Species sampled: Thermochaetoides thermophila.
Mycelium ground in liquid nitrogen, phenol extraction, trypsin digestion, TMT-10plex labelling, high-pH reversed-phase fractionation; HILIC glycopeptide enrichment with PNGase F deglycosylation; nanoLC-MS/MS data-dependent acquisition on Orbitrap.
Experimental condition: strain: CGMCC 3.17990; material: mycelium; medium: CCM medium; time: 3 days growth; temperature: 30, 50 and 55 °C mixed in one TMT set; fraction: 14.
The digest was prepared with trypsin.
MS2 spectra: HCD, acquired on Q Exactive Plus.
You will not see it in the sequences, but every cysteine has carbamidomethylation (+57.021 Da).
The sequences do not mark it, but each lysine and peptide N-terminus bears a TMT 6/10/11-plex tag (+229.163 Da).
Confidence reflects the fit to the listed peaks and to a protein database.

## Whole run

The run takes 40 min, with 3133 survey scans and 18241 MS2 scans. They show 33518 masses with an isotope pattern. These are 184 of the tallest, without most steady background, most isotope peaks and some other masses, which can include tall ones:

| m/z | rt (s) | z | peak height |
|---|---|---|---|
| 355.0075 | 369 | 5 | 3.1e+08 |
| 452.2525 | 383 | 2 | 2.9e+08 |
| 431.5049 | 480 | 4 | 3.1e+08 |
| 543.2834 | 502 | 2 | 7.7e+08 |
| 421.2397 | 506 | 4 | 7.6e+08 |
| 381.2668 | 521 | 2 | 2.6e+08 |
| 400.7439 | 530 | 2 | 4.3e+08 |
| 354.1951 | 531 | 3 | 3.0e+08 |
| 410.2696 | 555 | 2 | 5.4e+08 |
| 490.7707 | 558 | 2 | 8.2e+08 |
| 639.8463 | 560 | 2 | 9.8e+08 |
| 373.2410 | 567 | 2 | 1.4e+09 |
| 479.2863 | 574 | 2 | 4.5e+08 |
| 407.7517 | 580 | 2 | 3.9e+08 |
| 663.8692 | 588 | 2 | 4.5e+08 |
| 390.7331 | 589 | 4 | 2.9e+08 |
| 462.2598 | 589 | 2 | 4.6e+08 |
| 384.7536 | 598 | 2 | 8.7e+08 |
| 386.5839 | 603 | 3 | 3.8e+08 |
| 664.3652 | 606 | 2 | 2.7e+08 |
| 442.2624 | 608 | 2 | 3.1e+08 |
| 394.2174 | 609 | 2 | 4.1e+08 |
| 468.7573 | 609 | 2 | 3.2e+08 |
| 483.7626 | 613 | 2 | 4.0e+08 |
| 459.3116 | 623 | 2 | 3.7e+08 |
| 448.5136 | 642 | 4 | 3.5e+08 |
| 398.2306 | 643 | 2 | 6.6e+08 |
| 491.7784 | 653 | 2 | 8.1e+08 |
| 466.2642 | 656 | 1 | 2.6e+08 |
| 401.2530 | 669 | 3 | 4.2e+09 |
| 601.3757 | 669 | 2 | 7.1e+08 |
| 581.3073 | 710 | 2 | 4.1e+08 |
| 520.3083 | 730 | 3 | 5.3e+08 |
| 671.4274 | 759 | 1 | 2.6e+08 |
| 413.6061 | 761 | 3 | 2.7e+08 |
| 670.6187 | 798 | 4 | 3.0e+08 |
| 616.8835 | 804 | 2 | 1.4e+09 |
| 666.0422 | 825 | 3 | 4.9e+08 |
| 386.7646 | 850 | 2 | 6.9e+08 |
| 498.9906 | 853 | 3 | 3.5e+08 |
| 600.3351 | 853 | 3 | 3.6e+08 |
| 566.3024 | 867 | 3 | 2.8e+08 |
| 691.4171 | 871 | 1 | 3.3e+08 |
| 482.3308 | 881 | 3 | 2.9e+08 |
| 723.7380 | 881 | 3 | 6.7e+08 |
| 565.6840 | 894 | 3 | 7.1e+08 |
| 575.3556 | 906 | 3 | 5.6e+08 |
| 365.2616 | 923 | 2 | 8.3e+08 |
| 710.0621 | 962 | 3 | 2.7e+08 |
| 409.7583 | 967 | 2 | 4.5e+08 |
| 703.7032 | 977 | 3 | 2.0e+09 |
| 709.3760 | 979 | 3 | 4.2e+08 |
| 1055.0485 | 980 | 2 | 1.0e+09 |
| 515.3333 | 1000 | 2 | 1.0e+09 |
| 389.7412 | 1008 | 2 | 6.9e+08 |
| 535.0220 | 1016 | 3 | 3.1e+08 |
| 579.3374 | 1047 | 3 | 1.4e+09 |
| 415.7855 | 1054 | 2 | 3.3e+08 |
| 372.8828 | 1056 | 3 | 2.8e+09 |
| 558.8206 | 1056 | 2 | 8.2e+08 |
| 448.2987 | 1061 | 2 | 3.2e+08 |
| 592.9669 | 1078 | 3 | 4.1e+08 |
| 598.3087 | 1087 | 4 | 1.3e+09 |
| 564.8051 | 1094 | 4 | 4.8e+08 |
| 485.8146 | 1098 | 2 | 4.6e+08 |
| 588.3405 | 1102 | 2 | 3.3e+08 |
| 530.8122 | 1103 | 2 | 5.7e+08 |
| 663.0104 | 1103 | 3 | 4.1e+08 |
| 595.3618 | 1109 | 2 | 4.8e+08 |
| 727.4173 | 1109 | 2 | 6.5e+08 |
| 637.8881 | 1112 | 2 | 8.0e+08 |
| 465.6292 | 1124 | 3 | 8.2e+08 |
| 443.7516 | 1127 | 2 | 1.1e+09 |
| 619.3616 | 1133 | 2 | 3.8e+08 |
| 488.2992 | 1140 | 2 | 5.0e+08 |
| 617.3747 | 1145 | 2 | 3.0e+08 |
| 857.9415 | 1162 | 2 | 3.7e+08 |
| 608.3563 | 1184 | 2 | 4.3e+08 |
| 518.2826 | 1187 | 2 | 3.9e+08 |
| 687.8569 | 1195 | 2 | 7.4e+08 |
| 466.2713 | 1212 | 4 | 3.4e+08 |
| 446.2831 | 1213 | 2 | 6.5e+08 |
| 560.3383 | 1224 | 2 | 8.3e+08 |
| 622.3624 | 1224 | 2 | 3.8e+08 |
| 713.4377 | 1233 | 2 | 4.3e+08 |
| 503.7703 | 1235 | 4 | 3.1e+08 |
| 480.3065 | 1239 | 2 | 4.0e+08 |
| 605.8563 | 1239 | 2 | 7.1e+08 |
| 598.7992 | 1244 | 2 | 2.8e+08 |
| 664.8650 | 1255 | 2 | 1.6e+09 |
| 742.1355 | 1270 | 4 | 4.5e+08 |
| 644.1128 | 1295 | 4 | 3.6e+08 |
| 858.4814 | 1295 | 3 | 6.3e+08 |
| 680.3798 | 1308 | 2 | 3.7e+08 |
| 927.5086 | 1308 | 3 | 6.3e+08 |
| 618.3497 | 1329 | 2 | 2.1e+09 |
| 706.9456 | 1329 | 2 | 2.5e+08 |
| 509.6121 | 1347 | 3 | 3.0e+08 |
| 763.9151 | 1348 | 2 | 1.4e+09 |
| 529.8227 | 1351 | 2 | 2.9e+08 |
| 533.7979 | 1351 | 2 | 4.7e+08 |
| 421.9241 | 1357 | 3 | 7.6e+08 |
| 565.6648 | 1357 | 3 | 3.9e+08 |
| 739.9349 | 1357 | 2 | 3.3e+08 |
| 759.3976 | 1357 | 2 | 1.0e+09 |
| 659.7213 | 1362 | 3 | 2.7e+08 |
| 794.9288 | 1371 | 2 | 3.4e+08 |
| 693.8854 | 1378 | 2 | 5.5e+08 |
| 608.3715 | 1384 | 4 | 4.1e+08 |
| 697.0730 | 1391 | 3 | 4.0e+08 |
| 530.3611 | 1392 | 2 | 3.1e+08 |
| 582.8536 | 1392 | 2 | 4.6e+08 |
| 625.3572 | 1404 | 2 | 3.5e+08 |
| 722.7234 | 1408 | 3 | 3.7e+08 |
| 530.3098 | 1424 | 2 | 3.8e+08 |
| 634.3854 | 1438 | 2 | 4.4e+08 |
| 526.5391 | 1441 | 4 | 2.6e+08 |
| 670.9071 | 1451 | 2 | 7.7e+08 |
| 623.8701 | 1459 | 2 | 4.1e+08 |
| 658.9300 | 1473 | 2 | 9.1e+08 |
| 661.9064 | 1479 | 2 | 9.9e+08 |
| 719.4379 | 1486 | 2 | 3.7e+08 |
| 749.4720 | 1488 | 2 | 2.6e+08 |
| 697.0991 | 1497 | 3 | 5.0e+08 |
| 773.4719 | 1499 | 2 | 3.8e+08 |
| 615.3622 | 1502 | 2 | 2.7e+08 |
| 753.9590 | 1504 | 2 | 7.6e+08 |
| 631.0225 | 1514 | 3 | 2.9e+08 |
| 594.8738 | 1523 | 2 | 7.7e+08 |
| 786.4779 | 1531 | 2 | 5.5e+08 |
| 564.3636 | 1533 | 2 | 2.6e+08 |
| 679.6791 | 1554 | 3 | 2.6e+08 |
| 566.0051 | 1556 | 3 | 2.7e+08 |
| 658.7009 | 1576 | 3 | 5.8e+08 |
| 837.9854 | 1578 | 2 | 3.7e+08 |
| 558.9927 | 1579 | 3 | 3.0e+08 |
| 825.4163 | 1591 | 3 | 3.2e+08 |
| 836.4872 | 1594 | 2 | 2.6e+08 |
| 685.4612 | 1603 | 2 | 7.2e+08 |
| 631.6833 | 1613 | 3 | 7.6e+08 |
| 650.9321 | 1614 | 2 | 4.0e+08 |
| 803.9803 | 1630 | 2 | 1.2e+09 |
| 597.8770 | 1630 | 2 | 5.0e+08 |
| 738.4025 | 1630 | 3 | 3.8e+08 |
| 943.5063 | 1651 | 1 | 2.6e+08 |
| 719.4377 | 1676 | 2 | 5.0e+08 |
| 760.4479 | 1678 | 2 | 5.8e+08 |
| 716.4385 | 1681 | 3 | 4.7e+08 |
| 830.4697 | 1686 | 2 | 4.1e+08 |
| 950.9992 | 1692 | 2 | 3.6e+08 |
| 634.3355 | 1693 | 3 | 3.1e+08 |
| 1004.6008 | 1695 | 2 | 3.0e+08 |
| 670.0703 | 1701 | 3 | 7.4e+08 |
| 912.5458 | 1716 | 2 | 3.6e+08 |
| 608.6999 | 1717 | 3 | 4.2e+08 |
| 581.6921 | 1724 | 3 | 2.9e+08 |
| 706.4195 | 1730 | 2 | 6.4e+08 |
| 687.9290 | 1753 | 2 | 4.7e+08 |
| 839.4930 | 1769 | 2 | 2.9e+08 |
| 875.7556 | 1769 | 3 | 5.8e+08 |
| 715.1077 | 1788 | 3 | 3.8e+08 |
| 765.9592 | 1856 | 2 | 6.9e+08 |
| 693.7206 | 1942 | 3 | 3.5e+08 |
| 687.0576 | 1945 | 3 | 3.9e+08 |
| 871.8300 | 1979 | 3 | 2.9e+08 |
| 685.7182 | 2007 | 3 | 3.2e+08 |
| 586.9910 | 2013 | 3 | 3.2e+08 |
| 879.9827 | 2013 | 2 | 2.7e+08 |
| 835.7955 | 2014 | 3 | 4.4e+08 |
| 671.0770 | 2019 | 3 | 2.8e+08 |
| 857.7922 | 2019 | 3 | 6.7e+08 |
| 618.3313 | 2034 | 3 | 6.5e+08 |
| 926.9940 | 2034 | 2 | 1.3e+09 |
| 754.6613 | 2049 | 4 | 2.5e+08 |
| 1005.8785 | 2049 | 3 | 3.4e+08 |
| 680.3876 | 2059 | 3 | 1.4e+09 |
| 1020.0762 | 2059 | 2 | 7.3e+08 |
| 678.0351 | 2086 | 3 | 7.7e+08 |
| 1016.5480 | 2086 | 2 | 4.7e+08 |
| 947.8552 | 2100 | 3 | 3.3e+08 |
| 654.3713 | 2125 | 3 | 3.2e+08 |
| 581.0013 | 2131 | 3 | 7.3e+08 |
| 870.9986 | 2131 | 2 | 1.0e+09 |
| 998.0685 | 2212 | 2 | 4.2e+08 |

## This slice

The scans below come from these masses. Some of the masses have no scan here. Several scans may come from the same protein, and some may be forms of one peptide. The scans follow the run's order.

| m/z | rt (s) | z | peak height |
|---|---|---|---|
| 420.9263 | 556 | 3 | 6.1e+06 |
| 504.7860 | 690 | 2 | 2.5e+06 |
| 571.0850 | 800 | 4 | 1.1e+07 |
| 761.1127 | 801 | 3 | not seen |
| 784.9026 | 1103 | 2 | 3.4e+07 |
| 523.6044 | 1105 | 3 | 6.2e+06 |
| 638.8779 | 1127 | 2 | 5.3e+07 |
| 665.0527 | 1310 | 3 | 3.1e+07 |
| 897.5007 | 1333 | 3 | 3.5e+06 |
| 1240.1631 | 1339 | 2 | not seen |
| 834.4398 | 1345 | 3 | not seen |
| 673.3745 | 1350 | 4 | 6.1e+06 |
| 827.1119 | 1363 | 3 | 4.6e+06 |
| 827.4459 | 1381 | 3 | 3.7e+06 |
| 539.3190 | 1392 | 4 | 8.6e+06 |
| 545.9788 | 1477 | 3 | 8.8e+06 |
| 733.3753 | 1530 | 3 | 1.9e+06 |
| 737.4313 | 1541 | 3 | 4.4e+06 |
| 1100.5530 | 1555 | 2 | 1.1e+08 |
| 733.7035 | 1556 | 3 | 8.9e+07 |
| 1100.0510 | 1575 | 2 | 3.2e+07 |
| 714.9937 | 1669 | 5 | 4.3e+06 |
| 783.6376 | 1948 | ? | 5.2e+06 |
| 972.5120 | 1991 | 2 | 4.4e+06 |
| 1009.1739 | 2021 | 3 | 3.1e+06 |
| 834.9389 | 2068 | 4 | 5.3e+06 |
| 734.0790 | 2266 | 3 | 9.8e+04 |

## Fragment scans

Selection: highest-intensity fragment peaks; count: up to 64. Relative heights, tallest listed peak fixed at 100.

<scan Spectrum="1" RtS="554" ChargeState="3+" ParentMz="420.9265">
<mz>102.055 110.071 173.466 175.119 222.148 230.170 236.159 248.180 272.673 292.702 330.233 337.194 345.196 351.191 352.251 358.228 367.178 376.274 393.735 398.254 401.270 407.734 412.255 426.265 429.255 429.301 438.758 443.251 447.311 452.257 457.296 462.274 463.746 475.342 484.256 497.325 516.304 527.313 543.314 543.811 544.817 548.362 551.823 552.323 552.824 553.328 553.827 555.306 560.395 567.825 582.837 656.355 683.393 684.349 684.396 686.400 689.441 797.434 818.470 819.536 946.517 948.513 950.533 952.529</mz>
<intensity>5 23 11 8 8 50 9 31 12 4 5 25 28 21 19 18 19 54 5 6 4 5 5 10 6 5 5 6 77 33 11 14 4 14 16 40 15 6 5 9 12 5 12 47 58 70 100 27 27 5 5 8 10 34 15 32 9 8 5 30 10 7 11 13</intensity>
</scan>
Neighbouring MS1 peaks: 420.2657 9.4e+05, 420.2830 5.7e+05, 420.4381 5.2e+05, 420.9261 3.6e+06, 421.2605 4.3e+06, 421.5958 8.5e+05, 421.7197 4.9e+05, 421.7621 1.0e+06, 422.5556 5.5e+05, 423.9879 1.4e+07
Top hit: GREELAK, 99%
Fragment assignments:
- y(2), 447.311
- y(1), 376.274
- tag ion, 230.170
- b(4)-NH3, 684.349
- y(3), 560.395
- b(3)-NH3, 555.306
- b(4)(2+), 351.191
- b(2)-NH3, 426.265
- y(4), 689.441
- b(5)-NH3, 797.434
- b(2)(2+), 222.148
- b(6)(2+), 443.251
- E immonium, 102.055
- b(5)(2+), 407.734
- y(2)-H2O, 429.301

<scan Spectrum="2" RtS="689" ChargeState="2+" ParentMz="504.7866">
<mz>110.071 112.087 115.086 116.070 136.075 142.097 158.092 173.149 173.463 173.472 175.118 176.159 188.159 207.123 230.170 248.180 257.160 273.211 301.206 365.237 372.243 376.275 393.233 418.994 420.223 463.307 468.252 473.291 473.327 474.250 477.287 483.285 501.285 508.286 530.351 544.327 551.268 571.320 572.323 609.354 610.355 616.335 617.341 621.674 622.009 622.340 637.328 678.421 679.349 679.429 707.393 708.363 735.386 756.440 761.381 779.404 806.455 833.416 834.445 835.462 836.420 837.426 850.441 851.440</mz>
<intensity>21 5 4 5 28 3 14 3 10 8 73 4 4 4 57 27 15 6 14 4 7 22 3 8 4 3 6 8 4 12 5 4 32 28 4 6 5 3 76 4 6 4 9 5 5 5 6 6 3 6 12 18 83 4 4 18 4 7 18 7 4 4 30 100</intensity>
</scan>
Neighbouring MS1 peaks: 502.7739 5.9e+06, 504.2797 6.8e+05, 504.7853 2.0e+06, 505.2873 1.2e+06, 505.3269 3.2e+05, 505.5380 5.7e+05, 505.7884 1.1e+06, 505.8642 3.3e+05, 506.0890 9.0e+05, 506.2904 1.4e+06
Top hit: AAEAYVR, 99%
Fragment assignments:
- b(5), 735.386
- b(4), 572.323
- y(1), 175.118
- tag ion, 230.170
- b(3), 501.285
- Y immonium, 136.075
- y(4), 508.286
- b(6), 834.445
- y(6), 708.363
- y(2)-NH3, 257.160
- y(1)-NH3, 158.092
- b(1), 301.206
- a(5), 707.393
- a(3), 473.291
- b(2), 372.243
- a(4), 544.327
- y(5), 637.328
- a(1), 273.211
- R-NH3 immonium, 112.087
- y(3)-NH3, 420.223
- a(6), 806.455

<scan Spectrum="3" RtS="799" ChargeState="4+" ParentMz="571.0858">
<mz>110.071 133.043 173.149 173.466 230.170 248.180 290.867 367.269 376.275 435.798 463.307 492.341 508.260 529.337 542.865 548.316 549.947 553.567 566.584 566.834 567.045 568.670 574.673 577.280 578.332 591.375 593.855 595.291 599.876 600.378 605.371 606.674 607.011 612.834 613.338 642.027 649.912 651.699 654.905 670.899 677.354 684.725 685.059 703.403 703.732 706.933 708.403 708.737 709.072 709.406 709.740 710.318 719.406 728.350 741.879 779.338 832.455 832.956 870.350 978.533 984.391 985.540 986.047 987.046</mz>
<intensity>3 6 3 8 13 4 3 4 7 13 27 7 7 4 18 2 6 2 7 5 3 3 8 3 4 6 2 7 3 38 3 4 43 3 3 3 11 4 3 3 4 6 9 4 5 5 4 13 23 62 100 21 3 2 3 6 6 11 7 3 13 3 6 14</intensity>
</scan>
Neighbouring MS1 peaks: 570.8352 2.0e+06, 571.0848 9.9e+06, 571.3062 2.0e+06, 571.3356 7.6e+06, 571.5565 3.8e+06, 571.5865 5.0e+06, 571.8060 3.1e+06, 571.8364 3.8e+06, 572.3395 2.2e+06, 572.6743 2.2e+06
Top hit: VKLEEECKN(deam)SK, 99%
Fragment assignments:
- b(9)(3+), 607.011
- y(2), 463.307
- tag ion, 230.170
- precursor-H2O(4+), 566.584
- y(1), 376.275
- C(cam) immonium, 133.043
- precursor-NH3(4+), 566.834
- b(5)(2+), 529.337
- y(7)(2+), 677.354
- y(10)(3+), 651.699
- y(3), 578.332
- y(6)(2+) M+1, 613.338
- y(6)(2+), 612.834
- b(8)(3+), 568.670
- y(8)(2+), 741.879
- y(5)(2+), 548.316
- b(6)(2+), 593.855

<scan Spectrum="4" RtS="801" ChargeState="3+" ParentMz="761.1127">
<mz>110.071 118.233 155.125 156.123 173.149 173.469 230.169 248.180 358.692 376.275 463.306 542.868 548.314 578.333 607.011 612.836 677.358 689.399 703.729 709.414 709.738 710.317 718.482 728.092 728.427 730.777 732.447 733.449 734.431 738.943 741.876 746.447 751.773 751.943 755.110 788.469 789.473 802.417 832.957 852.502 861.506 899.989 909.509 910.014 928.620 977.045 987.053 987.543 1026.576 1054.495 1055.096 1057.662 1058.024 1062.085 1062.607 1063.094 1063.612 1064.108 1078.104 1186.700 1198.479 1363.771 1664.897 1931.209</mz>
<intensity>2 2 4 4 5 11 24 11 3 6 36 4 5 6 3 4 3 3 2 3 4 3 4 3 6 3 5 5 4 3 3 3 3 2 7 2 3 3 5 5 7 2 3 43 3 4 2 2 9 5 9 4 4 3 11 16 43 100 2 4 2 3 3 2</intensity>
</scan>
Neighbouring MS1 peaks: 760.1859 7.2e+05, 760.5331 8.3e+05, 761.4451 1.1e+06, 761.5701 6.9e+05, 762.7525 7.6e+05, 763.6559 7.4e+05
Same neutral mass as scan 3, in a different charge state and at about the same time. Shared peaks include scan 3's y(1), y(2), y(3), y(5)(2+), y(6)(2+), y(7)(2+) and y(8)(2+).
Top hit: VKLEEECKN(deam)SK, 99%
Fragment assignments:
- b(9)(2+), 910.014
- y(2), 463.306
- tag ion, 230.169
- precursor-H2O(3+), 755.110
- y(1), 376.275
- y(3), 578.333
- b(8)(2+), 852.502
- y(5)(2+), 548.314
- b(6), 1186.700
- y(10)(2+), 977.045
- y(6)(2+), 612.836
- b(5), 1057.662
- b(4), 928.620
- y(7)(2+), 677.358
- y(8)(2+), 741.876

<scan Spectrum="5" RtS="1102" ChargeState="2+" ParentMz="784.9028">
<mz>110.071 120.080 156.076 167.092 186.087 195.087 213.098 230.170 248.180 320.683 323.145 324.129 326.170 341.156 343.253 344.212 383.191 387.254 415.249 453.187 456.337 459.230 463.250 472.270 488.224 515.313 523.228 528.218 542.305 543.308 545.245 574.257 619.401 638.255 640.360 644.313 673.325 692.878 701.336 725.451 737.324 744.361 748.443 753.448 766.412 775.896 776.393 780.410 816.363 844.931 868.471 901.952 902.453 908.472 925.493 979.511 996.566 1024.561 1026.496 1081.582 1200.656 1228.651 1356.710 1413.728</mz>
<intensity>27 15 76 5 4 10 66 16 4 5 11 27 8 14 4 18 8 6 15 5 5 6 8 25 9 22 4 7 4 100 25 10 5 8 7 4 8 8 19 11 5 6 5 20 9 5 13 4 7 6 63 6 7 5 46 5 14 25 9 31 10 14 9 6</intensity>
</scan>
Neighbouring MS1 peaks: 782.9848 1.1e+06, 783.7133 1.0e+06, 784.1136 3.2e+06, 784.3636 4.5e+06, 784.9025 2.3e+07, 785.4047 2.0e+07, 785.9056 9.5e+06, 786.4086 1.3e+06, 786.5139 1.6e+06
Top hit: NAGAPIDGVGFQGH, 99%
Fragment assignments:
- b(4), 543.308
- y(1), 156.076
- y(2), 213.098
- b(7), 868.471
- b(8), 925.493
- b(10), 1081.582
- H immonium, 110.071
- y(3)-NH3, 324.129
- b(9), 1024.561
- y(5), 545.245
- b(3), 472.270
- a(4), 515.313
- b(6), 753.448
- y(7), 701.336
- b(1), 344.212
- tag ion, 230.170
- F immonium, 120.080
- b(2), 415.249
- a(9), 996.566
- b(11), 1228.651
- y(3), 341.156
- precursor-NH3(2+), 776.393
- a(6), 725.451
- y(3)-H2O, 323.145
- y(2)-H2O, 195.087
- a(11), 1200.656
- y(4), 488.224
- b(12), 1356.710
- y(10), 1026.496
- int. PIDG, 383.191
- int. PID, 326.170
- b(5), 640.360
- y(8), 816.363
- y(5)-NH3, 528.218
- b(13), 1413.728
- a(2), 387.254
- precursor-H2O(2+), 775.896
- b(8)-NH3, 908.472
- int. QG, 186.087
- y(6), 644.313

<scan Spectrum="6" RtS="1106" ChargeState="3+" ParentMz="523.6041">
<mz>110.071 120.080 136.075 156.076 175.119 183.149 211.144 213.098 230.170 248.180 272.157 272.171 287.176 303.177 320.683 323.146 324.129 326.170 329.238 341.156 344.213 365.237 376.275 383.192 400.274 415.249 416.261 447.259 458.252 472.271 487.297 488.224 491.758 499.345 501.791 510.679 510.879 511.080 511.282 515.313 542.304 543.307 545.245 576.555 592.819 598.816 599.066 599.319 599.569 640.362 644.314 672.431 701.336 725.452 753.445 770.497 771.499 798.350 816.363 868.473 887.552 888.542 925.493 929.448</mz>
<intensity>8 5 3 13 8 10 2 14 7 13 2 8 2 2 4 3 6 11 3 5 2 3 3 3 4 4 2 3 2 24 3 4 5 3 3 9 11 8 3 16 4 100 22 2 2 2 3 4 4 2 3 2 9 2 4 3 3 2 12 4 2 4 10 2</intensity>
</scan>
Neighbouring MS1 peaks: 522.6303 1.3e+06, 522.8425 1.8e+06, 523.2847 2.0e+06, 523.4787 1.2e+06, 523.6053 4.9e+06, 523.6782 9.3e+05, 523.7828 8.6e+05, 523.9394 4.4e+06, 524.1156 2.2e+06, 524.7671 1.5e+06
Same neutral mass as scan 5, at another charge and at about the same time. Recurring here: that scan's y(1), y(2), y(3), y(4), y(5), y(6), y(7) and y(8).
Top hit: NAGAPIDGVGFQGH, 99%
Fragment assignments:
- b(4), 543.307
- b(3), 472.271
- y(5), 545.245
- a(4), 515.313
- y(2), 213.098
- y(1), 156.076
- y(8), 816.363
- int. PID, 326.170
- b(8), 925.493
- int. PI-CO, 183.149
- y(7), 701.336
- H immonium, 110.071
- tag ion, 230.170
- y(3)-NH3, 324.129
- y(3), 341.156
- F immonium, 120.080
- b(6), 753.445
- b(7), 868.473
- b(2), 415.249
- y(4), 488.224
- y(3)-H2O, 323.146
- y(6), 644.314
- int. PIDG, 383.192
- y(9), 929.448
- a(6), 725.452
- int. PI, 211.144
- b(1), 344.213
- y(8)-H2O, 798.350
- b(5), 640.362

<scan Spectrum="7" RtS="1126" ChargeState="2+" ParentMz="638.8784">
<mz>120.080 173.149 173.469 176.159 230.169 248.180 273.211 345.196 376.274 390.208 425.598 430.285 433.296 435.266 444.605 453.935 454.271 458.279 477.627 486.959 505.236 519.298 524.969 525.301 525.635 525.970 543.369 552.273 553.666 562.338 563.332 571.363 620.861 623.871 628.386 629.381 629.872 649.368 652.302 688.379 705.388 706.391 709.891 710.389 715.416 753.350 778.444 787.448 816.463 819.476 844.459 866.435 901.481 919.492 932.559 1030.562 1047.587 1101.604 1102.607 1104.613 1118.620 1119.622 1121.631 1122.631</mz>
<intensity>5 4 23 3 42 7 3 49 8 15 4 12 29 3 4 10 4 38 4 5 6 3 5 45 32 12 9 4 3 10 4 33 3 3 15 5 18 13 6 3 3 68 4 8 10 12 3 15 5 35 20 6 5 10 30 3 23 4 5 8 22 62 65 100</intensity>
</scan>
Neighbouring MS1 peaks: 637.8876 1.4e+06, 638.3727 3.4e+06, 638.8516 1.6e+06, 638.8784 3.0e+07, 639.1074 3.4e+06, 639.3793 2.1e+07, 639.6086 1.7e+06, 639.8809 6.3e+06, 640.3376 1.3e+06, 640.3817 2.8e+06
Top hit: DLLGSEGK, 99%
Fragment assignments:
- y(5), 706.391
- b(1), 345.196
- tag ion, 230.169
- b(2), 458.279
- y(6), 819.476
- b(3), 571.363
- y(7), 932.559
- y(2), 433.296
- b(6), 844.459
- precursor-H2O(2+), 629.872
- b(4), 628.386
- y(4), 649.368
- a(2), 430.285
- b(5), 715.416
- y(3), 562.338
- a(3), 543.369
- y(1), 376.274
- a(6), 816.463
- b(7), 901.481
- y(5)-H2O, 688.379

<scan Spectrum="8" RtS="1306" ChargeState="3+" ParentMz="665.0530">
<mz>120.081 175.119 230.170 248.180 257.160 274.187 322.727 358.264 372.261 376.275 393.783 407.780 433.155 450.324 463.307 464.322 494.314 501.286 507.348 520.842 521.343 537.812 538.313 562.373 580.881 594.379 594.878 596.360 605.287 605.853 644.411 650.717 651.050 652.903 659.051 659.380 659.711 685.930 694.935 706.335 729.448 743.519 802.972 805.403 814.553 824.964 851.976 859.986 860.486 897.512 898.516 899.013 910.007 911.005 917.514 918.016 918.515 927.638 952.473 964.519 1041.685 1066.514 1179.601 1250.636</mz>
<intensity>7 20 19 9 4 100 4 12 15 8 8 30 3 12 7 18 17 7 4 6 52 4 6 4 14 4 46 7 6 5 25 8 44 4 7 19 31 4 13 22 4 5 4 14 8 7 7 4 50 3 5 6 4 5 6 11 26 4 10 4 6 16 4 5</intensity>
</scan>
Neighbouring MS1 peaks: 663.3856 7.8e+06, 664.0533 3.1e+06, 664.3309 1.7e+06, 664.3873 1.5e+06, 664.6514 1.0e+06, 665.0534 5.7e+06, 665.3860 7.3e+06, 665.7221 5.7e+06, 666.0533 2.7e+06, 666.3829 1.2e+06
Top hit: KGVAINFVTSEDVR, 99%
Fragment assignments:
- y(2), 274.187
- b(6)(2+), 521.343
- b(12)(2+), 860.486
- b(7)(2+), 594.878
- precursor-NH3(3+) M+1, 659.711
- b(4)(2+), 407.780
- b(8)(2+), 644.411
- y(6), 706.335
- y(1), 175.119
- precursor-NH3(3+), 659.380
- tag ion, 230.170
- b(5)(2+), 464.322
- y(9), 1066.514
- b(3)(2+), 372.261
- y(7), 805.403
- b(9)(2+), 694.935
- y(8), 952.473
- b(4), 814.553
- precursor-H2O(3+), 659.051
- b(12)-NH3(2+), 851.976
- F immonium, 120.081
- y(5), 605.287
- b(6), 1041.685
- b(3), 743.519
- y(11), 1250.636
- y(10), 1179.601
- b(11)(2+), 802.972
- b(2)(2+), 322.727
- b(5), 927.638
- b(10)-H2O(2+), 729.448
- y(2)-NH3, 257.160
- b(9)-H2O(2+), 685.930
- int. TSED, 433.155

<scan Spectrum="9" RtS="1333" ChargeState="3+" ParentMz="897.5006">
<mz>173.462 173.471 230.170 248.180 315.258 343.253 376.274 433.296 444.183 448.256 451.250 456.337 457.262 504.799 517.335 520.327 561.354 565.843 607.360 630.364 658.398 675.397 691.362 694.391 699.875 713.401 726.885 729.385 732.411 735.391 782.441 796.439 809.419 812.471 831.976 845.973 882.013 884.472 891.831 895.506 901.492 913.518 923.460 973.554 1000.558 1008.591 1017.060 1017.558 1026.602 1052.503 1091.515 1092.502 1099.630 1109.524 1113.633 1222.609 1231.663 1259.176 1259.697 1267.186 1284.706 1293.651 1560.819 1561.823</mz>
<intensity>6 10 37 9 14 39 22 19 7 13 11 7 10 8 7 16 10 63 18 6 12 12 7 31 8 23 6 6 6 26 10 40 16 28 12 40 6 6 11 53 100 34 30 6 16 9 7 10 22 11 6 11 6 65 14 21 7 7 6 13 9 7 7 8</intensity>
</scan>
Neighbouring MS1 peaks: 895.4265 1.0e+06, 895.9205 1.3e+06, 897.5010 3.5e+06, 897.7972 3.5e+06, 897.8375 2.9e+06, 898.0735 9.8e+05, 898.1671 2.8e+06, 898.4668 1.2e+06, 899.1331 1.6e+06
Top hit: IISDKN(deam)EFGQVVPENGQK, 98%
Fragment assignments:
- y(6), 901.492
- b(6)(2+), 565.843
- b(12)(2+), 895.506
- b(11)(2+), 845.973
- b(10)(2+), 796.439
- b(1), 343.253
- tag ion, 230.170
- y(1), 376.274
- y(7), 1000.558
- a(1), 315.258
- y(4), 675.397
- b(4), 658.398
- precursor-NH3(3+), 891.831
- y(6)(2+), 451.250
- y(3), 561.354
- y(14)(2+) M+1, 1017.558
- y(10), 1284.706
- y(12) M+1, 1561.823
- y(14)(2+), 1017.060
- b(2), 456.337
- y(12), 1560.819
- b(9)(2+), 732.411
- b(7)(2+), 630.364
- y(6)-NH3, 884.472
- y(8), 1099.630

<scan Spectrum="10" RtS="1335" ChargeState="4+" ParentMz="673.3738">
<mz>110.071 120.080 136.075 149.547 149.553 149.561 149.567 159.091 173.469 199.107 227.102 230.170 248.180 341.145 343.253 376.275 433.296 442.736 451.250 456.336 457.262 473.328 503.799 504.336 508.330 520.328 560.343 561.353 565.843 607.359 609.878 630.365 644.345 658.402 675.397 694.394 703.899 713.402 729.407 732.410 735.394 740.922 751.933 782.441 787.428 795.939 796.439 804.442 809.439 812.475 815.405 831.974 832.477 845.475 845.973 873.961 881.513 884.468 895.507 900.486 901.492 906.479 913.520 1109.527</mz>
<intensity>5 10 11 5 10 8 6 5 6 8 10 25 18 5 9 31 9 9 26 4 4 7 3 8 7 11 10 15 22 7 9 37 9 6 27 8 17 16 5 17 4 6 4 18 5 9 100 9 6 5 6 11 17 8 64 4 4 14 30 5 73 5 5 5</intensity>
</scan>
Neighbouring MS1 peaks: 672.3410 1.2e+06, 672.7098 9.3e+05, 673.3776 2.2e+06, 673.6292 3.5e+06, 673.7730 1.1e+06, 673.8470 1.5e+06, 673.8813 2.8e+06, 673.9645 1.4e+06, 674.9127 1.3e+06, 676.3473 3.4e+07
Same neutral mass as scan 9, at another charge and at about the same time. Recurring here: that scan's b(10)(2+), b(11)(2+), b(12)(2+), y(1), y(3), y(4), y(6) and y(6)(2+).
Top hit: IISDKN(deam)EFGQVVPENGQK, 90%
Fragment assignments:
- b(10)(2+), 796.439
- y(6), 901.492
- b(11)(2+), 845.973
- b(7)(2+), 630.365
- y(1), 376.275
- b(12)(2+), 895.507
- y(4), 675.397
- y(6)(2+), 451.250
- tag ion, 230.170
- b(6)(2+), 565.843
- b(9)(2+), 732.410
- b(8)(2+), 703.899
- y(3), 561.353
- y(6)-NH3, 884.468
- int. PE, 227.102
- F immonium, 120.080
- b(1), 343.253
- y(5), 804.442
- y(6)-NH3(2+), 442.736
- y(2), 504.336
- int. PE-CO, 199.107
- b(5)(2+), 508.330
- b(4), 658.402
- int. PEN, 341.145
- b(2), 456.336

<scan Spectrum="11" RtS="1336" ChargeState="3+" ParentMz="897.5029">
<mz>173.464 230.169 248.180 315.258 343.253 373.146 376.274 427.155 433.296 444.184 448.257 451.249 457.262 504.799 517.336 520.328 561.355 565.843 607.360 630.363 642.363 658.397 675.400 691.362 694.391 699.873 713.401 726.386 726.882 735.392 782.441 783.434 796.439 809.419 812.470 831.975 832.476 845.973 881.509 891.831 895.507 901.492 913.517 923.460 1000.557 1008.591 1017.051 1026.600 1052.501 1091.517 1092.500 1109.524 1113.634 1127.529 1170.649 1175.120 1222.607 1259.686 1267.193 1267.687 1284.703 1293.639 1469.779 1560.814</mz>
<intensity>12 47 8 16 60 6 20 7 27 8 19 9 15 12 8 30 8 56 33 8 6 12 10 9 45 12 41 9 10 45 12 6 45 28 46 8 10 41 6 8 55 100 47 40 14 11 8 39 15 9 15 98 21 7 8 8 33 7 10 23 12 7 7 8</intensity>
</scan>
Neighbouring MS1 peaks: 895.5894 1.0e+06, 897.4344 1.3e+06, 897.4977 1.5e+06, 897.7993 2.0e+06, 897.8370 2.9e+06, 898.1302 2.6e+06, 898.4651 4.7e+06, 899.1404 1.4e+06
Same precursor as scan 9 and at about the same time. Recurring here: that scan's y(3), y(4), y(6), y(6)(2+), y(7), y(10), y(12) and y(14)(2+).
Top hit: IISDKN(deam)EFGQVVPENGQK, 98%
Fragment assignments:
- y(6), 901.492
- b(1), 343.253
- b(6)(2+), 565.843
- b(12)(2+), 895.507
- tag ion, 230.169
- b(10)(2+), 796.439
- b(11)(2+), 845.973
- y(10)-NH3, 1267.687
- y(1), 376.274
- a(1), 315.258
- y(7), 1000.557
- y(10), 1284.703
- b(4), 658.397
- y(4), 675.400
- y(6)(2+), 451.249
- y(14)(2+), 1017.051
- precursor-NH3(3+), 891.831
- y(3), 561.355
- b(7)(2+), 630.363
- y(12), 1560.814

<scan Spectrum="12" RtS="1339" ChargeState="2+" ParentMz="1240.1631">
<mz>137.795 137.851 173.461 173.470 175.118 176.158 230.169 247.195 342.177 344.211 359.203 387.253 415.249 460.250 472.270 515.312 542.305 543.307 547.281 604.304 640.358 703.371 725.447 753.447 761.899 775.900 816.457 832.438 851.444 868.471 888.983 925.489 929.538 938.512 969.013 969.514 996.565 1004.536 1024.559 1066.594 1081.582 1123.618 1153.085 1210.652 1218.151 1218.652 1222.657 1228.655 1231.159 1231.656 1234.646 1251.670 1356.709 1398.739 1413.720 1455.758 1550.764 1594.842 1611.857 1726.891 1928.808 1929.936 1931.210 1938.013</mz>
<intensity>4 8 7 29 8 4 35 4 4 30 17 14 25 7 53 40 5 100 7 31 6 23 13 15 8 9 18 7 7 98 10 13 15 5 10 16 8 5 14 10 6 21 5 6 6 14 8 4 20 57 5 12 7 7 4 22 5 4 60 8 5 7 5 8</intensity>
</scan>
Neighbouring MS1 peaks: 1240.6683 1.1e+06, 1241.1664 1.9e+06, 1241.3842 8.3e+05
Relative to scan 5, the neutral mass is about 910.52 Da heavier. Shared peaks include scan 5's b(6), b(7), b(8), b(9), b(10), b(11), b(12) and b(13). Moved by the same mass: that scan's y(1) to 1066.594 (y(10) here), y(2) to 1123.618 (y(11) here), y(3) to 1251.670 (y(12) here), y(4) to 1398.739 (y(13) here), y(5) to 1455.758 (y(14) here).
Top hit: NAGAPIDGVGFQGHLIVGSTPSR, 99%
Fragment assignments:
- b(4), 543.307
- b(7), 868.471
- y(16), 1611.857
- precursor-NH3(2+), 1231.656
- b(3), 472.270
- a(4), 515.312
- tag ion, 230.169
- y(6), 604.304
- b(1), 344.211
- b(2), 415.249
- y(7), 703.371
- y(14), 1455.758
- y(11), 1123.618
- precursor-H2O(2+), 1231.159
- y(8), 816.457
- y(3), 359.203
- y(19)(2+) M+1, 969.514
- y(9), 929.538
- b(6), 753.447
- b(9), 1024.559
- a(2), 387.253
- b(8), 925.489
- a(6), 725.447
- y(12), 1251.670
- y(19)(2+), 969.013
- y(10), 1066.594
- b(16)(2+), 888.983
- b(14)(2+), 775.900
- y(1), 175.118
- y(17), 1726.891
- a(9), 996.565
- y(13), 1398.739
- y(4), 460.250
- b(12), 1356.709
- b(7)-NH3, 851.444
- y(5), 547.281
- b(15)(2+), 832.438
- b(5), 640.358
- b(10), 1081.582
- b(11)-H2O, 1210.652
- y(20)(2+), 1004.536
- y(12)-NH3, 1234.646
- b(14), 1550.764
- b(17)(2+), 938.512
- b(13), 1413.720
- y(16)-NH3, 1594.842
- b(11), 1228.655
- y(3)-NH3, 342.177

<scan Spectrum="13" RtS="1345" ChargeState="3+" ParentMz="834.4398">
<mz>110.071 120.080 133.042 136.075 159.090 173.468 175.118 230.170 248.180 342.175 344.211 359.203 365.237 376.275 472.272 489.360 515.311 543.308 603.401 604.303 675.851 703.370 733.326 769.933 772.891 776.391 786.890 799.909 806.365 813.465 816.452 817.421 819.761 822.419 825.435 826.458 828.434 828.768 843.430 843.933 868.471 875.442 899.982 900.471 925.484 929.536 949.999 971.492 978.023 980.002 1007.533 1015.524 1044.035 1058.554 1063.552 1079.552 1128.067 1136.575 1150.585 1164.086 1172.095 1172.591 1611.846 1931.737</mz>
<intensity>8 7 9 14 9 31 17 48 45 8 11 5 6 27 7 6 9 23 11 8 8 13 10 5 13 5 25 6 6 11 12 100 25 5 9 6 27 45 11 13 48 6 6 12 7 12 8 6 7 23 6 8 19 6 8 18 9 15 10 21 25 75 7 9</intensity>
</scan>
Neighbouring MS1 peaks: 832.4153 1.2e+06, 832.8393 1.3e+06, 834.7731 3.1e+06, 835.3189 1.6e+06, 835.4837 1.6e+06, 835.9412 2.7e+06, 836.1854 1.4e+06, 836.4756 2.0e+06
Top hit: no reliable match

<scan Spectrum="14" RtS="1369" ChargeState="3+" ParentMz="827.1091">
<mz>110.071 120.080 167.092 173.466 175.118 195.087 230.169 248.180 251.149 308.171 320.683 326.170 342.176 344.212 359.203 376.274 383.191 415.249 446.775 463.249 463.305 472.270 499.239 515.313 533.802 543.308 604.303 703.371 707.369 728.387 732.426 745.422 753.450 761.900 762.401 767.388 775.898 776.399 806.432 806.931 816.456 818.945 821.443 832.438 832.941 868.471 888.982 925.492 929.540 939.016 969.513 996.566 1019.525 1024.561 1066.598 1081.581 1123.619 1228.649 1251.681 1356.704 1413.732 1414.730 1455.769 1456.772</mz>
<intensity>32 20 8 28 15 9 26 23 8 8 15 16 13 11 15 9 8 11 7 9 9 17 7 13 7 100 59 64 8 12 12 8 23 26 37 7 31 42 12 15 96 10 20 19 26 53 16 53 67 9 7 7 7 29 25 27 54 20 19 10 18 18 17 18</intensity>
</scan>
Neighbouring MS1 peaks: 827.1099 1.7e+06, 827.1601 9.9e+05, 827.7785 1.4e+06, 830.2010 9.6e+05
The same neutral mass as scan 12, in a different charge state. Recurring here: that scan's y(6), y(7), y(8), y(9), y(10), y(11), y(12) and y(14).
Top hit: NAGAPIDGVGFQGHLIVGSTPSR, 99%
Fragment assignments:
- b(4), 543.308
- y(8), 816.456
- y(9), 929.540
- y(7), 703.371
- y(6), 604.303
- y(11), 1123.619
- b(8), 925.492
- b(7), 868.471
- b(14)(2+) M+1, 776.399
- H immonium, 110.071
- b(14)(2+), 775.898
- b(9), 1024.561
- b(10), 1081.581
- b(15)(2+) M+1, 832.941
- tag ion, 230.169
- y(10), 1066.598
- b(6), 753.450
- F immonium, 120.080
- b(11), 1228.649
- precursor-NH3(3+), 821.443
- y(12), 1251.681
- b(15)(2+), 832.438
- b(13) M+1, 1414.730
- y(14) M+1, 1456.772
- b(13), 1413.732
- b(3), 472.270
- y(14), 1455.769
- b(16)(2+), 888.982
- int. PID, 326.170
- y(1), 175.118
- y(3), 359.203
- y(16)(2+) M+1, 806.931
- a(4), 515.313
- y(3)-NH3, 342.176
- y(16)(2+), 806.432
- y(14)(2+), 728.387
- b(2), 415.249
- b(1), 344.212
- b(12), 1356.704
- int. GH, 195.087
- int. HLIV, 463.305
- int. PIDG, 383.191
- int. HL, 251.149
- int. GHL, 308.171
- int. GH-CO, 167.092
- a(9), 996.566
- y(10)(2+), 533.802
- b(14)-NH3(2+), 767.388

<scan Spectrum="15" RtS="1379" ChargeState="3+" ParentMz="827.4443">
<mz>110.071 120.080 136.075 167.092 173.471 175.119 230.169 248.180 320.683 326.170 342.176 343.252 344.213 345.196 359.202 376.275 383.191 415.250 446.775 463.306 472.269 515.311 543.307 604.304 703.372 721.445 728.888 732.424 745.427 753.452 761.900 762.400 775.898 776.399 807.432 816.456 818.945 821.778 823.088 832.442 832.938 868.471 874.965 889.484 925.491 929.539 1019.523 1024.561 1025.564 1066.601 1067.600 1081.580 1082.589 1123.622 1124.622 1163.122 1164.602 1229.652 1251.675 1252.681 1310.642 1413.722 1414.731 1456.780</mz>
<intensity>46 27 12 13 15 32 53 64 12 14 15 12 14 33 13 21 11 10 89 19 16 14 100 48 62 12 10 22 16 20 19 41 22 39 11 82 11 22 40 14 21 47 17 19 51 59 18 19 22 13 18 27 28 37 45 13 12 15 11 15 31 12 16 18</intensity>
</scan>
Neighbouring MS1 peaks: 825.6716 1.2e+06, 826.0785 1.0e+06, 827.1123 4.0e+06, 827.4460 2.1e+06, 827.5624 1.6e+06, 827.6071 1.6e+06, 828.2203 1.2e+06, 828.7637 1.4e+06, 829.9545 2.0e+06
Top hit: NAGAPIDGVGFQGHLIVGSTPSR with an M+1 precursor, 90%
Fragment assignments:
- b(4), 543.307
- y(8), 816.456
- y(7), 703.372
- y(9), 929.539
- tag ion, 230.169
- b(8), 925.491
- y(6), 604.304
- b(7), 868.471
- H immonium, 110.071
- y(11) M+1, 1124.622
- b(14)(2+) M+1, 776.399
- y(11), 1123.622
- y(1), 175.119
- b(10) M+1, 1082.589
- F immonium, 120.080
- b(10), 1081.580
- b(14)(2+), 775.898
- b(9) M+1, 1025.564
- b(15)(2+) M+1, 832.938
- b(9), 1024.561
- y(10) M+1, 1067.600
- b(3), 472.269
- b(13) M+1, 1414.731
- y(12) M+1, 1252.681
- y(3)-NH3, 342.176
- int. PID, 326.170
- a(4), 515.311
- b(15)(2+), 832.442
- b(1), 344.213
- y(3), 359.202
- y(10), 1066.601
- b(13), 1413.722
- int. PIDG, 383.191
- y(12), 1251.675
- b(2), 415.250

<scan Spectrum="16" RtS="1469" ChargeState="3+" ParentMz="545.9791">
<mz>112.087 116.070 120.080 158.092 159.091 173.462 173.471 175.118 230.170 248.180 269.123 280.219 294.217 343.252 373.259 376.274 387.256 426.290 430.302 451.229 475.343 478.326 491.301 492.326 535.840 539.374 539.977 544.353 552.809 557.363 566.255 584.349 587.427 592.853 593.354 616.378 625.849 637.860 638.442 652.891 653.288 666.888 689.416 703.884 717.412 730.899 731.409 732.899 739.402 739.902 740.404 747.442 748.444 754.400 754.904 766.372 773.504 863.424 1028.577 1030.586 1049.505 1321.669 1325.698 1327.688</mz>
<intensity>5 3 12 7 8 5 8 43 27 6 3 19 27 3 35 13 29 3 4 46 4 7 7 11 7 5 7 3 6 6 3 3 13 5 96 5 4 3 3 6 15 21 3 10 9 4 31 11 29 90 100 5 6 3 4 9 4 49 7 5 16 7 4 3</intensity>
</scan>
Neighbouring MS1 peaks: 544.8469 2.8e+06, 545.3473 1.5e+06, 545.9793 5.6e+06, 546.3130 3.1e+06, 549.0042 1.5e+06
Top hit: KWPLSDFER, 99%
Fragment assignments:
- b(6)(2+), 593.354
- y(7), 863.424
- y(3), 451.229
- y(1), 175.118
- b(8)(2+), 731.409
- b(2)(2+), 387.256
- tag ion, 230.170
- b(1)(2+), 294.217
- b(7)(2+), 666.888
- y(8), 1049.505
- y(5), 653.288
- b(1), 587.427
- F immonium, 120.080
- b(4)(2+), 492.326
- y(6), 766.372
- W immonium, 159.091
- precursor-H2O(3+), 539.977
- b(5)(2+), 535.840
- y(1)-NH3, 158.092
- R-NH3 immonium, 112.087
- b(2), 773.504
- b(6)-H2O(2+), 584.349
- y(4), 566.255

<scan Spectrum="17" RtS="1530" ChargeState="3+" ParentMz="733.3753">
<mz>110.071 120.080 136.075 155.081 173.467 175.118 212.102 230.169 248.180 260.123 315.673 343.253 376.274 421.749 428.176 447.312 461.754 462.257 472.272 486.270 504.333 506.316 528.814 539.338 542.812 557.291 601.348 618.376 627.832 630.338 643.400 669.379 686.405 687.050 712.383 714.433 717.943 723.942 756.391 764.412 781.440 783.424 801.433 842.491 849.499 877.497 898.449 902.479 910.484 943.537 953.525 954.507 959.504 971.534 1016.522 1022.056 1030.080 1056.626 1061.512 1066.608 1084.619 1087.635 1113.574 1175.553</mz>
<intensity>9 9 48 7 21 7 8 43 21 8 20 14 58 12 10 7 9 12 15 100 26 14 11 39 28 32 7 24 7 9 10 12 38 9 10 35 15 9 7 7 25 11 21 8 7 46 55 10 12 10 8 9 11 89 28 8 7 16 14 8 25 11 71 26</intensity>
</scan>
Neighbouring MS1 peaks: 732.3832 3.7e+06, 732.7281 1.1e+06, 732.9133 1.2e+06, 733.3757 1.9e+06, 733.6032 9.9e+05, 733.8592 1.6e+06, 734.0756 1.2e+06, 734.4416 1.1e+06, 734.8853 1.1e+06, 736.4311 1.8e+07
Top hit: LYYNDYNLEYNGAK, 99%
Fragment assignments:
- y(1), 376.274
- b(5), 898.449
- Y immonium, 136.075
- tag ion, 230.169
- b(7), 1175.553
- y(3), 504.333
- y(5), 781.440
- y(4), 618.376
- b(2), 506.316
- b(1), 343.253
- b(6), 1061.512
- b(3), 669.379
- y(6), 910.484
- b(4), 783.424
- y(5)-NH3, 764.412
- y(4)-NH3, 601.348
- y(2), 447.312
Likely also present: REDVLEIPGGTDFYK/3 at m/z 733.07, with y(2) 539.338, b(3) 630.338, y(3) 686.405, y(4) 801.433, b(5) 842.491, y(5) 902.479, y(6) 959.504, b(6) 971.534, y(7) 1016.522, b(7) 1084.619, y(8) 1113.574

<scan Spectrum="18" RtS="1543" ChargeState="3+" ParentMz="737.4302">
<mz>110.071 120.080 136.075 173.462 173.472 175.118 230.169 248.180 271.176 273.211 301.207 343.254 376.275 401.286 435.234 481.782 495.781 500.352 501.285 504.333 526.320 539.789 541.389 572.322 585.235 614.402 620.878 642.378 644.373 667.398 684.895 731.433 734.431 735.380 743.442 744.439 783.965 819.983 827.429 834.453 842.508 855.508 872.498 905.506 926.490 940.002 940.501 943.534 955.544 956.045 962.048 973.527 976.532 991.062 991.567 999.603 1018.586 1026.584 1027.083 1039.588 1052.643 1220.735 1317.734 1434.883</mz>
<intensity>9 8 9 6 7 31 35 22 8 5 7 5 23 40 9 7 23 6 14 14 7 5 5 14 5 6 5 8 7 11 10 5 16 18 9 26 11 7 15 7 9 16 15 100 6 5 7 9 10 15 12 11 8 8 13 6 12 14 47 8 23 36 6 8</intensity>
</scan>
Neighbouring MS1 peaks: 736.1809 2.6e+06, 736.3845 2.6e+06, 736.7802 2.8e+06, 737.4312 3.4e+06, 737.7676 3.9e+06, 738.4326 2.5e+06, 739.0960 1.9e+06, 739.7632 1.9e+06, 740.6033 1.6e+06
Compared with scan 2, this peptide measures about 1201.71 Da heavier. The peaks in common include that scan's b(1), b(3), b(4), b(5), b(6) and y(1).
Top hit: AAEAYVRPAPIVVAGDIIR, 99%
Fragment assignments:
- b(16)(2+), 905.506
- y(3), 401.286
- y(12), 1220.735
- tag ion, 230.169
- y(1), 175.118
- b(7)(2+), 495.781
- y(10), 1052.643
- b(5), 735.380
- y(16)(2+), 855.508
- b(12)(2+), 734.431
- y(18)(2+) M+1, 956.045
- b(4), 572.322
- b(3), 501.285
- b(17)(2+), 962.048
- b(18)(2+), 1018.586
- b(7)-NH3, 973.527
- b(13)(2+), 783.965
- y(18)(2+), 955.544
- b(11)(2+), 684.895
- Y immonium, 136.075
- y(7), 743.442
- y(8), 842.508
- y(2)-NH3, 271.176
- b(6), 834.453
- b(1), 301.207
- y(6), 644.373
- y(15)(2+), 819.983
- precursor-H2O(3+), 731.433
- a(1), 273.211

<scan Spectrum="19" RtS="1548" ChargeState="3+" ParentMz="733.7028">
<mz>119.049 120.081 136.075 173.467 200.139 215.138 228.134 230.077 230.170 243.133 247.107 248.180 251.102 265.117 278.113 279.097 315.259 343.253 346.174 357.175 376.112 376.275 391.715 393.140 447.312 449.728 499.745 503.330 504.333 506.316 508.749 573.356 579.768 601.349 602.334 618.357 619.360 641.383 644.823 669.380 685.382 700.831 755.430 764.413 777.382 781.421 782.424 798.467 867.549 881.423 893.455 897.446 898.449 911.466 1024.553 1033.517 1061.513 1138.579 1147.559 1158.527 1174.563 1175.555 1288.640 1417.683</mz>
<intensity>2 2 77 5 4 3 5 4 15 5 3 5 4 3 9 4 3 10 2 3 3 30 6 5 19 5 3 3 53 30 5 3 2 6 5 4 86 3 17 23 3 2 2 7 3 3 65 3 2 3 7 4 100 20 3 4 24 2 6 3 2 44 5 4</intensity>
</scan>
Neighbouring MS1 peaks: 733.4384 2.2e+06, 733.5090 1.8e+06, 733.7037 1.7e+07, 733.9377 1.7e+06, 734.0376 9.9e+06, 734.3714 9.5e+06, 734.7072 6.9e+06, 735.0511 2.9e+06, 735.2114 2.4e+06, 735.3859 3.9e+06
Relative to scan 17, this peptide measures about 0.98 Da heavier. Shared peaks include scan 17's b(2), b(3), b(5), b(6), b(7), y(1), y(2) and y(3). Shifted by that mass: scan 17's y(4) to 619.360, y(5) to 782.424, y(6) to 911.466.
Top hit: LYYNDYNLEYN(deam)GAK, 99%
Fragment assignments:
- b(5), 898.449
- y(4), 619.360
- Y immonium, 136.075
- y(5), 782.424
- y(3), 504.333
- b(7), 1175.555
- y(1), 376.275
- b(2), 506.316
- b(6), 1061.513
- b(3), 669.380
- y(6), 911.466
- y(2), 447.312
- tag ion, 230.170
- b(1), 343.253
- int. YN, 278.113
- y(6)-H2O, 893.455
- y(5)(2+), 391.715
- a(7), 1147.559
- y(4)-H2O, 601.349
- b(8), 1288.640
- y(4)-NH3, 602.334
- int. YND, 393.140
- int. LE, 243.133
- int. NL, 228.134
- int. DY-CO, 251.102
- a(6), 1033.517
- int. NL-CO, 200.139
- b(9), 1417.683
- int. DY, 279.097
- int. ND, 230.077
- b(5)-NH3, 881.423
- y(7), 1024.553
- a(1), 315.259
- b(7)-NH3, 1158.527
- a(3), 641.383
- int. NLE, 357.175
- int. LE-CO, 215.138

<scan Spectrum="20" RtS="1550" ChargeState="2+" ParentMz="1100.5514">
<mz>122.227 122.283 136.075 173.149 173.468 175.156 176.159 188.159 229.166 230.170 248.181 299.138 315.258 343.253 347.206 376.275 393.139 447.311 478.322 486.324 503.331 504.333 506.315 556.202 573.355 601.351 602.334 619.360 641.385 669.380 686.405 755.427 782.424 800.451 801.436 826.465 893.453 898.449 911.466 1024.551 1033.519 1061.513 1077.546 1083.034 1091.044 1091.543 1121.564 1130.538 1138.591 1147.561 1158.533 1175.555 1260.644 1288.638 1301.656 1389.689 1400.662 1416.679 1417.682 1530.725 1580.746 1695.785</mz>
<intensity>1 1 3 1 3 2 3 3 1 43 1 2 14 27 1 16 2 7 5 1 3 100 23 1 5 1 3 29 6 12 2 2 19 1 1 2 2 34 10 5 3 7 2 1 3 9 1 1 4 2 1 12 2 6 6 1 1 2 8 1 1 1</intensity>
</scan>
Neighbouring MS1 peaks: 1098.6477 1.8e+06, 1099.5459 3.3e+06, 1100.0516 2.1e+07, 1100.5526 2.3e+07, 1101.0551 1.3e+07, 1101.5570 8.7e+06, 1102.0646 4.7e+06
Top hit: LYYNDYNLEYN(deam)GAK with an M+1 precursor, 90%
Fragment assignments:
- y(3), 504.333
- tag ion, 230.170
- b(5), 898.449
- y(4), 619.360
- b(1), 343.253
- b(2), 506.315
- y(5), 782.424
- y(1), 376.275
- a(1), 315.258
- b(7), 1175.555
- b(3), 669.380
- y(6), 911.466
- precursor-NH3(2+), 1091.543
- b(9), 1417.682
- b(6), 1061.513
- y(2), 447.311
- y(9), 1301.656
- b(8), 1288.638
- a(3), 641.385
- a(2), 478.322
- y(7), 1024.551
- y(8), 1138.591
- precursor-H2O(2+), 1091.044
- Y immonium, 136.075
- a(6), 1033.519
- y(4)-NH3, 602.334
- a(7), 1147.561
- y(6)-H2O, 893.453
- int. YND, 393.139
- a(8), 1260.644
- y(10), 1416.679
- y(4)-H2O, 601.351
- b(9)-NH3, 1400.662
- y(11), 1530.725
- b(10), 1580.746
- int. YYND, 556.202
- y(3)-H2O, 486.324
- a(9), 1389.689
- y(8)-NH3, 1121.564
- b(11), 1695.785
- b(7)-NH3, 1158.533

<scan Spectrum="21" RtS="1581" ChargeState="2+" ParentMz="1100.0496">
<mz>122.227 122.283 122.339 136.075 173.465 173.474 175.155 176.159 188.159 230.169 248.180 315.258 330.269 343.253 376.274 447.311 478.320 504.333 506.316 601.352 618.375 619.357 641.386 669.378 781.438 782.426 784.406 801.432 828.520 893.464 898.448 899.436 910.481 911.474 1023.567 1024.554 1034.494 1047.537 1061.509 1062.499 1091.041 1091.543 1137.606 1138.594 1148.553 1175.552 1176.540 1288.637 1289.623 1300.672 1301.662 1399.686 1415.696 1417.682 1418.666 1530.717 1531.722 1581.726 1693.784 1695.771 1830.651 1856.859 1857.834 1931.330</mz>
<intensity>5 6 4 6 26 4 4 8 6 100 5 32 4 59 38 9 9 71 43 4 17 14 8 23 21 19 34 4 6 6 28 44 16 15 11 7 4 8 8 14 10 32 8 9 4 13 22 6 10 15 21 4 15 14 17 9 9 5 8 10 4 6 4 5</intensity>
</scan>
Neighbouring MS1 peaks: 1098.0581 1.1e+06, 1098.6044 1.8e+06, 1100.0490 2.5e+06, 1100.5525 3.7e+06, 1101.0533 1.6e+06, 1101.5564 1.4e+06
The same neutral mass as scan 19, in a different charge state. A modification may sit on another residue here, which would move the fragments between the two sites. Shared peaks include scan 19's b(1), b(2), b(3), y(1), y(2) and y(3).
Top hit: LYYN(deam)DYNLEYNGAK, 99%
Fragment assignments:
- tag ion, 230.169
- y(3), 504.333
- b(1), 343.253
- b(5), 899.436
- b(2), 506.316
- y(1), 376.274
- b(4), 784.406
- a(1), 315.258
- precursor-NH3(2+), 1091.543
- b(3), 669.378
- b(7), 1176.540
- y(5), 781.438
- b(9), 1418.666
- y(4), 618.375
- y(6), 910.481
- y(9), 1300.672
- y(10), 1415.696
- b(6), 1062.499
- y(7), 1023.567
- precursor-H2O(2+), 1091.041
- b(11), 1695.771
- b(8), 1289.623
- y(2), 447.311
- a(2), 478.320
- y(11) M+1, 1531.722
- y(11), 1530.717
- y(8), 1137.606
- a(3), 641.386
- y(12), 1693.784
- Y immonium, 136.075
- y(13), 1856.859
- b(10), 1581.726
- a(6), 1034.494
- y(4)-NH3, 601.352

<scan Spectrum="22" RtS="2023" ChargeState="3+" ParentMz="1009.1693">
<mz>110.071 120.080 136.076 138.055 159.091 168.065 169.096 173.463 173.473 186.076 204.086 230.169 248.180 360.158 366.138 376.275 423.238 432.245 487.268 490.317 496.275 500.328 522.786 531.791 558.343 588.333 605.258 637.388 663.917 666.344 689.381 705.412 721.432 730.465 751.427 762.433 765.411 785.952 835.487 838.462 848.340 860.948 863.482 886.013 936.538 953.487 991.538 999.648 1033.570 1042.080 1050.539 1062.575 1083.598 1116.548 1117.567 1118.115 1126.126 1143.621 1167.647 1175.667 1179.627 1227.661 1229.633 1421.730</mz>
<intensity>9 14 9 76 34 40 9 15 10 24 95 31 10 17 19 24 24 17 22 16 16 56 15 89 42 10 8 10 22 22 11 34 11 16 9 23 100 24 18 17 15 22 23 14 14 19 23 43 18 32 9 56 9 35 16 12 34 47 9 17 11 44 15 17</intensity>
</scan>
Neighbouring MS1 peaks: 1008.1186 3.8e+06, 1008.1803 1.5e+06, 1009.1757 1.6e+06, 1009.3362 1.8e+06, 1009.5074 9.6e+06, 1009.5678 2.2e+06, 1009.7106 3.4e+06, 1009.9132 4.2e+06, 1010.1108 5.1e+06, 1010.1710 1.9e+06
Top hit: YSWVPSTFN(deam)GAGDALIYDSNFNK, 90%
Fragment assignments:
- b(4), 765.411
- y(7), 1116.548
- W immonium, 159.091
- tag ion, 230.169
- y(1), 376.275
- b(3), 666.344
- y(6), 953.487
- y(5), 838.462
- y(2), 490.317
- y(8), 1229.633
- F immonium, 120.080
- y(3), 637.388
- Y immonium, 136.076
- y(4), 751.427
- b(7), 1050.539
- int. PSTFN(deam)G, 605.258

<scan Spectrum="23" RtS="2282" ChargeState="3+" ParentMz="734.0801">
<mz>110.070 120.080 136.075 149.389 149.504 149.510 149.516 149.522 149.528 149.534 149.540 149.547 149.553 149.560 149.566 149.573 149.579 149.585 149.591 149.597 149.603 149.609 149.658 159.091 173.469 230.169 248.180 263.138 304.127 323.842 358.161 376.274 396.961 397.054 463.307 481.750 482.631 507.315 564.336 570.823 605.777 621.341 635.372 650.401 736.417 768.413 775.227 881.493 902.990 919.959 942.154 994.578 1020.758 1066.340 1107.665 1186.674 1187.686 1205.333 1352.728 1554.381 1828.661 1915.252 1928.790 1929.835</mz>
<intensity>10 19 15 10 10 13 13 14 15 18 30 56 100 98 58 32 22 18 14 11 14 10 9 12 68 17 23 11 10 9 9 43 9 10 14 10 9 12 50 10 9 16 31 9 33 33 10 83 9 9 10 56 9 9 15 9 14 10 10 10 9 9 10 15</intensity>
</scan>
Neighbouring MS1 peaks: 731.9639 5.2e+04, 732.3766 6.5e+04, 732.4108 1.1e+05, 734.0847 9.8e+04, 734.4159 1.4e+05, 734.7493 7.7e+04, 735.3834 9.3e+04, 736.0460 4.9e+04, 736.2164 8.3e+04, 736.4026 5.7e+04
Top hit: VEYFLLLEDLTAGMK, 99%
Fragment assignments:
- b(5), 881.493
- b(6), 994.578
- y(3), 564.336
- y(1), 376.274
- y(5), 736.417
- b(4), 768.413
- y(4), 635.372
- F immonium, 120.080
- tag ion, 230.169
- b(3), 621.341
- Y immonium, 136.075
- b(7), 1107.665
- y(2), 507.315
- int. LED, 358.161

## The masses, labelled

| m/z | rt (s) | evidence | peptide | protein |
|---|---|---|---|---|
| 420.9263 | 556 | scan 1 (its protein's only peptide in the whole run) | GREELAK | Putative FMN binding protein (G0SAQ1) (rests on one peptide) |
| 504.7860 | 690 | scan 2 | AAEAYVR | Hydrolase-like protein (G0S2A8) |
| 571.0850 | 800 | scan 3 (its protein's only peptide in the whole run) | VKLEEECKN(deam)SK | Cytochrome b-c1 complex subunit 6, mitochondrial (G0SA26) (rests on one peptide) |
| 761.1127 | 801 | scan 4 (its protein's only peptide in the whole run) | VKLEEECKN(deam)SK | Cytochrome b-c1 complex subunit 6, mitochondrial (G0SA26) (rests on one peptide) |
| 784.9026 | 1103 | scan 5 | NAGAPIDGVGFQGH | Beta-xylanase (G0SBF1) |
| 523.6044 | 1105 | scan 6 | NAGAPIDGVGFQGH | Beta-xylanase (G0SBF1) |
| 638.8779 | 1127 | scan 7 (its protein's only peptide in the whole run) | DLLGSEGK | Eukaryotic translation initiation factor 3 subunit F (G0SDJ3) (rests on one peptide) |
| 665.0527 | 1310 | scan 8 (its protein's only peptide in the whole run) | KGVAINFVTSEDVR | RNA helicase (G0S768) (rests on one peptide) |
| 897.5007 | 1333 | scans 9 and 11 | IISDKN(deam)EFGQVVPENGQK | Beta-xylanase (G0SBF1) |
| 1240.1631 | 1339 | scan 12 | NAGAPIDGVGFQGHLIVGSTPSR | Beta-xylanase (G0SBF1) |
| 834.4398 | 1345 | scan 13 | unlabelled | - |
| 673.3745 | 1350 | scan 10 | IISDKN(deam)EFGQVVPENGQK | Beta-xylanase (G0SBF1) |
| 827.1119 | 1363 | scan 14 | NAGAPIDGVGFQGHLIVGSTPSR | Beta-xylanase (G0SBF1) |
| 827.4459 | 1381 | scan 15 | NAGAPIDGVGFQGHLIVGSTPSR with an M+1 precursor | Beta-xylanase (G0SBF1) |
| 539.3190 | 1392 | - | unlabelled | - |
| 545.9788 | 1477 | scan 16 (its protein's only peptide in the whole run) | KWPLSDFER | Acetolactate synthase (G0S4K5) (rests on one peptide) |
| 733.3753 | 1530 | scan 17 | LYYNDYNLEYNGAK | Beta-xylanase (G0SBF1) |
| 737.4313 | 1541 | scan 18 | AAEAYVRPAPIVVAGDIIR | Hydrolase-like protein (G0S2A8) |
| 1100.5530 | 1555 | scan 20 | LYYNDYNLEYN(deam)GAK with an M+1 precursor | Beta-xylanase (G0SBF1) |
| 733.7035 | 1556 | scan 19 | LYYNDYNLEYN(deam)GAK | Beta-xylanase (G0SBF1) |
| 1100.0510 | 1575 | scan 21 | LYYN(deam)DYNLEYNGAK | Beta-xylanase (G0SBF1) |
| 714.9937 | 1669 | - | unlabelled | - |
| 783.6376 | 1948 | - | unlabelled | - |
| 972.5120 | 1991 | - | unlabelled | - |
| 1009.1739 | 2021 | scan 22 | YSWVPSTFN(deam)GAGDALIYDSNFNK | Beta-xylanase (G0SBF1) |
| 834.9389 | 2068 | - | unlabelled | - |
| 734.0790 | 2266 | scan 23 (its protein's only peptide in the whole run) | VEYFLLLEDLTAGMK | Kinase (G0RYL5) (rests on one peptide) |

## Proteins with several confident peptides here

- Scans 2 and 18: 2 peptides of Hydrolase-like protein (CTHT_0016580, G0S2A8, Chaetomium thermophilum). These scans cover residues 631-649 of its 760 residues.
- Scans 5, 6, 9, 10, 11, 12, 14, 15, 17, 19, 20, 21 and 22: 5 peptides of Beta-xylanase (CTHT_0050050, G0SBF1, Chaetomium thermophilum). These scans cover residues 51-68, 188-201, 214-236 and 304-326 of its 628 residues.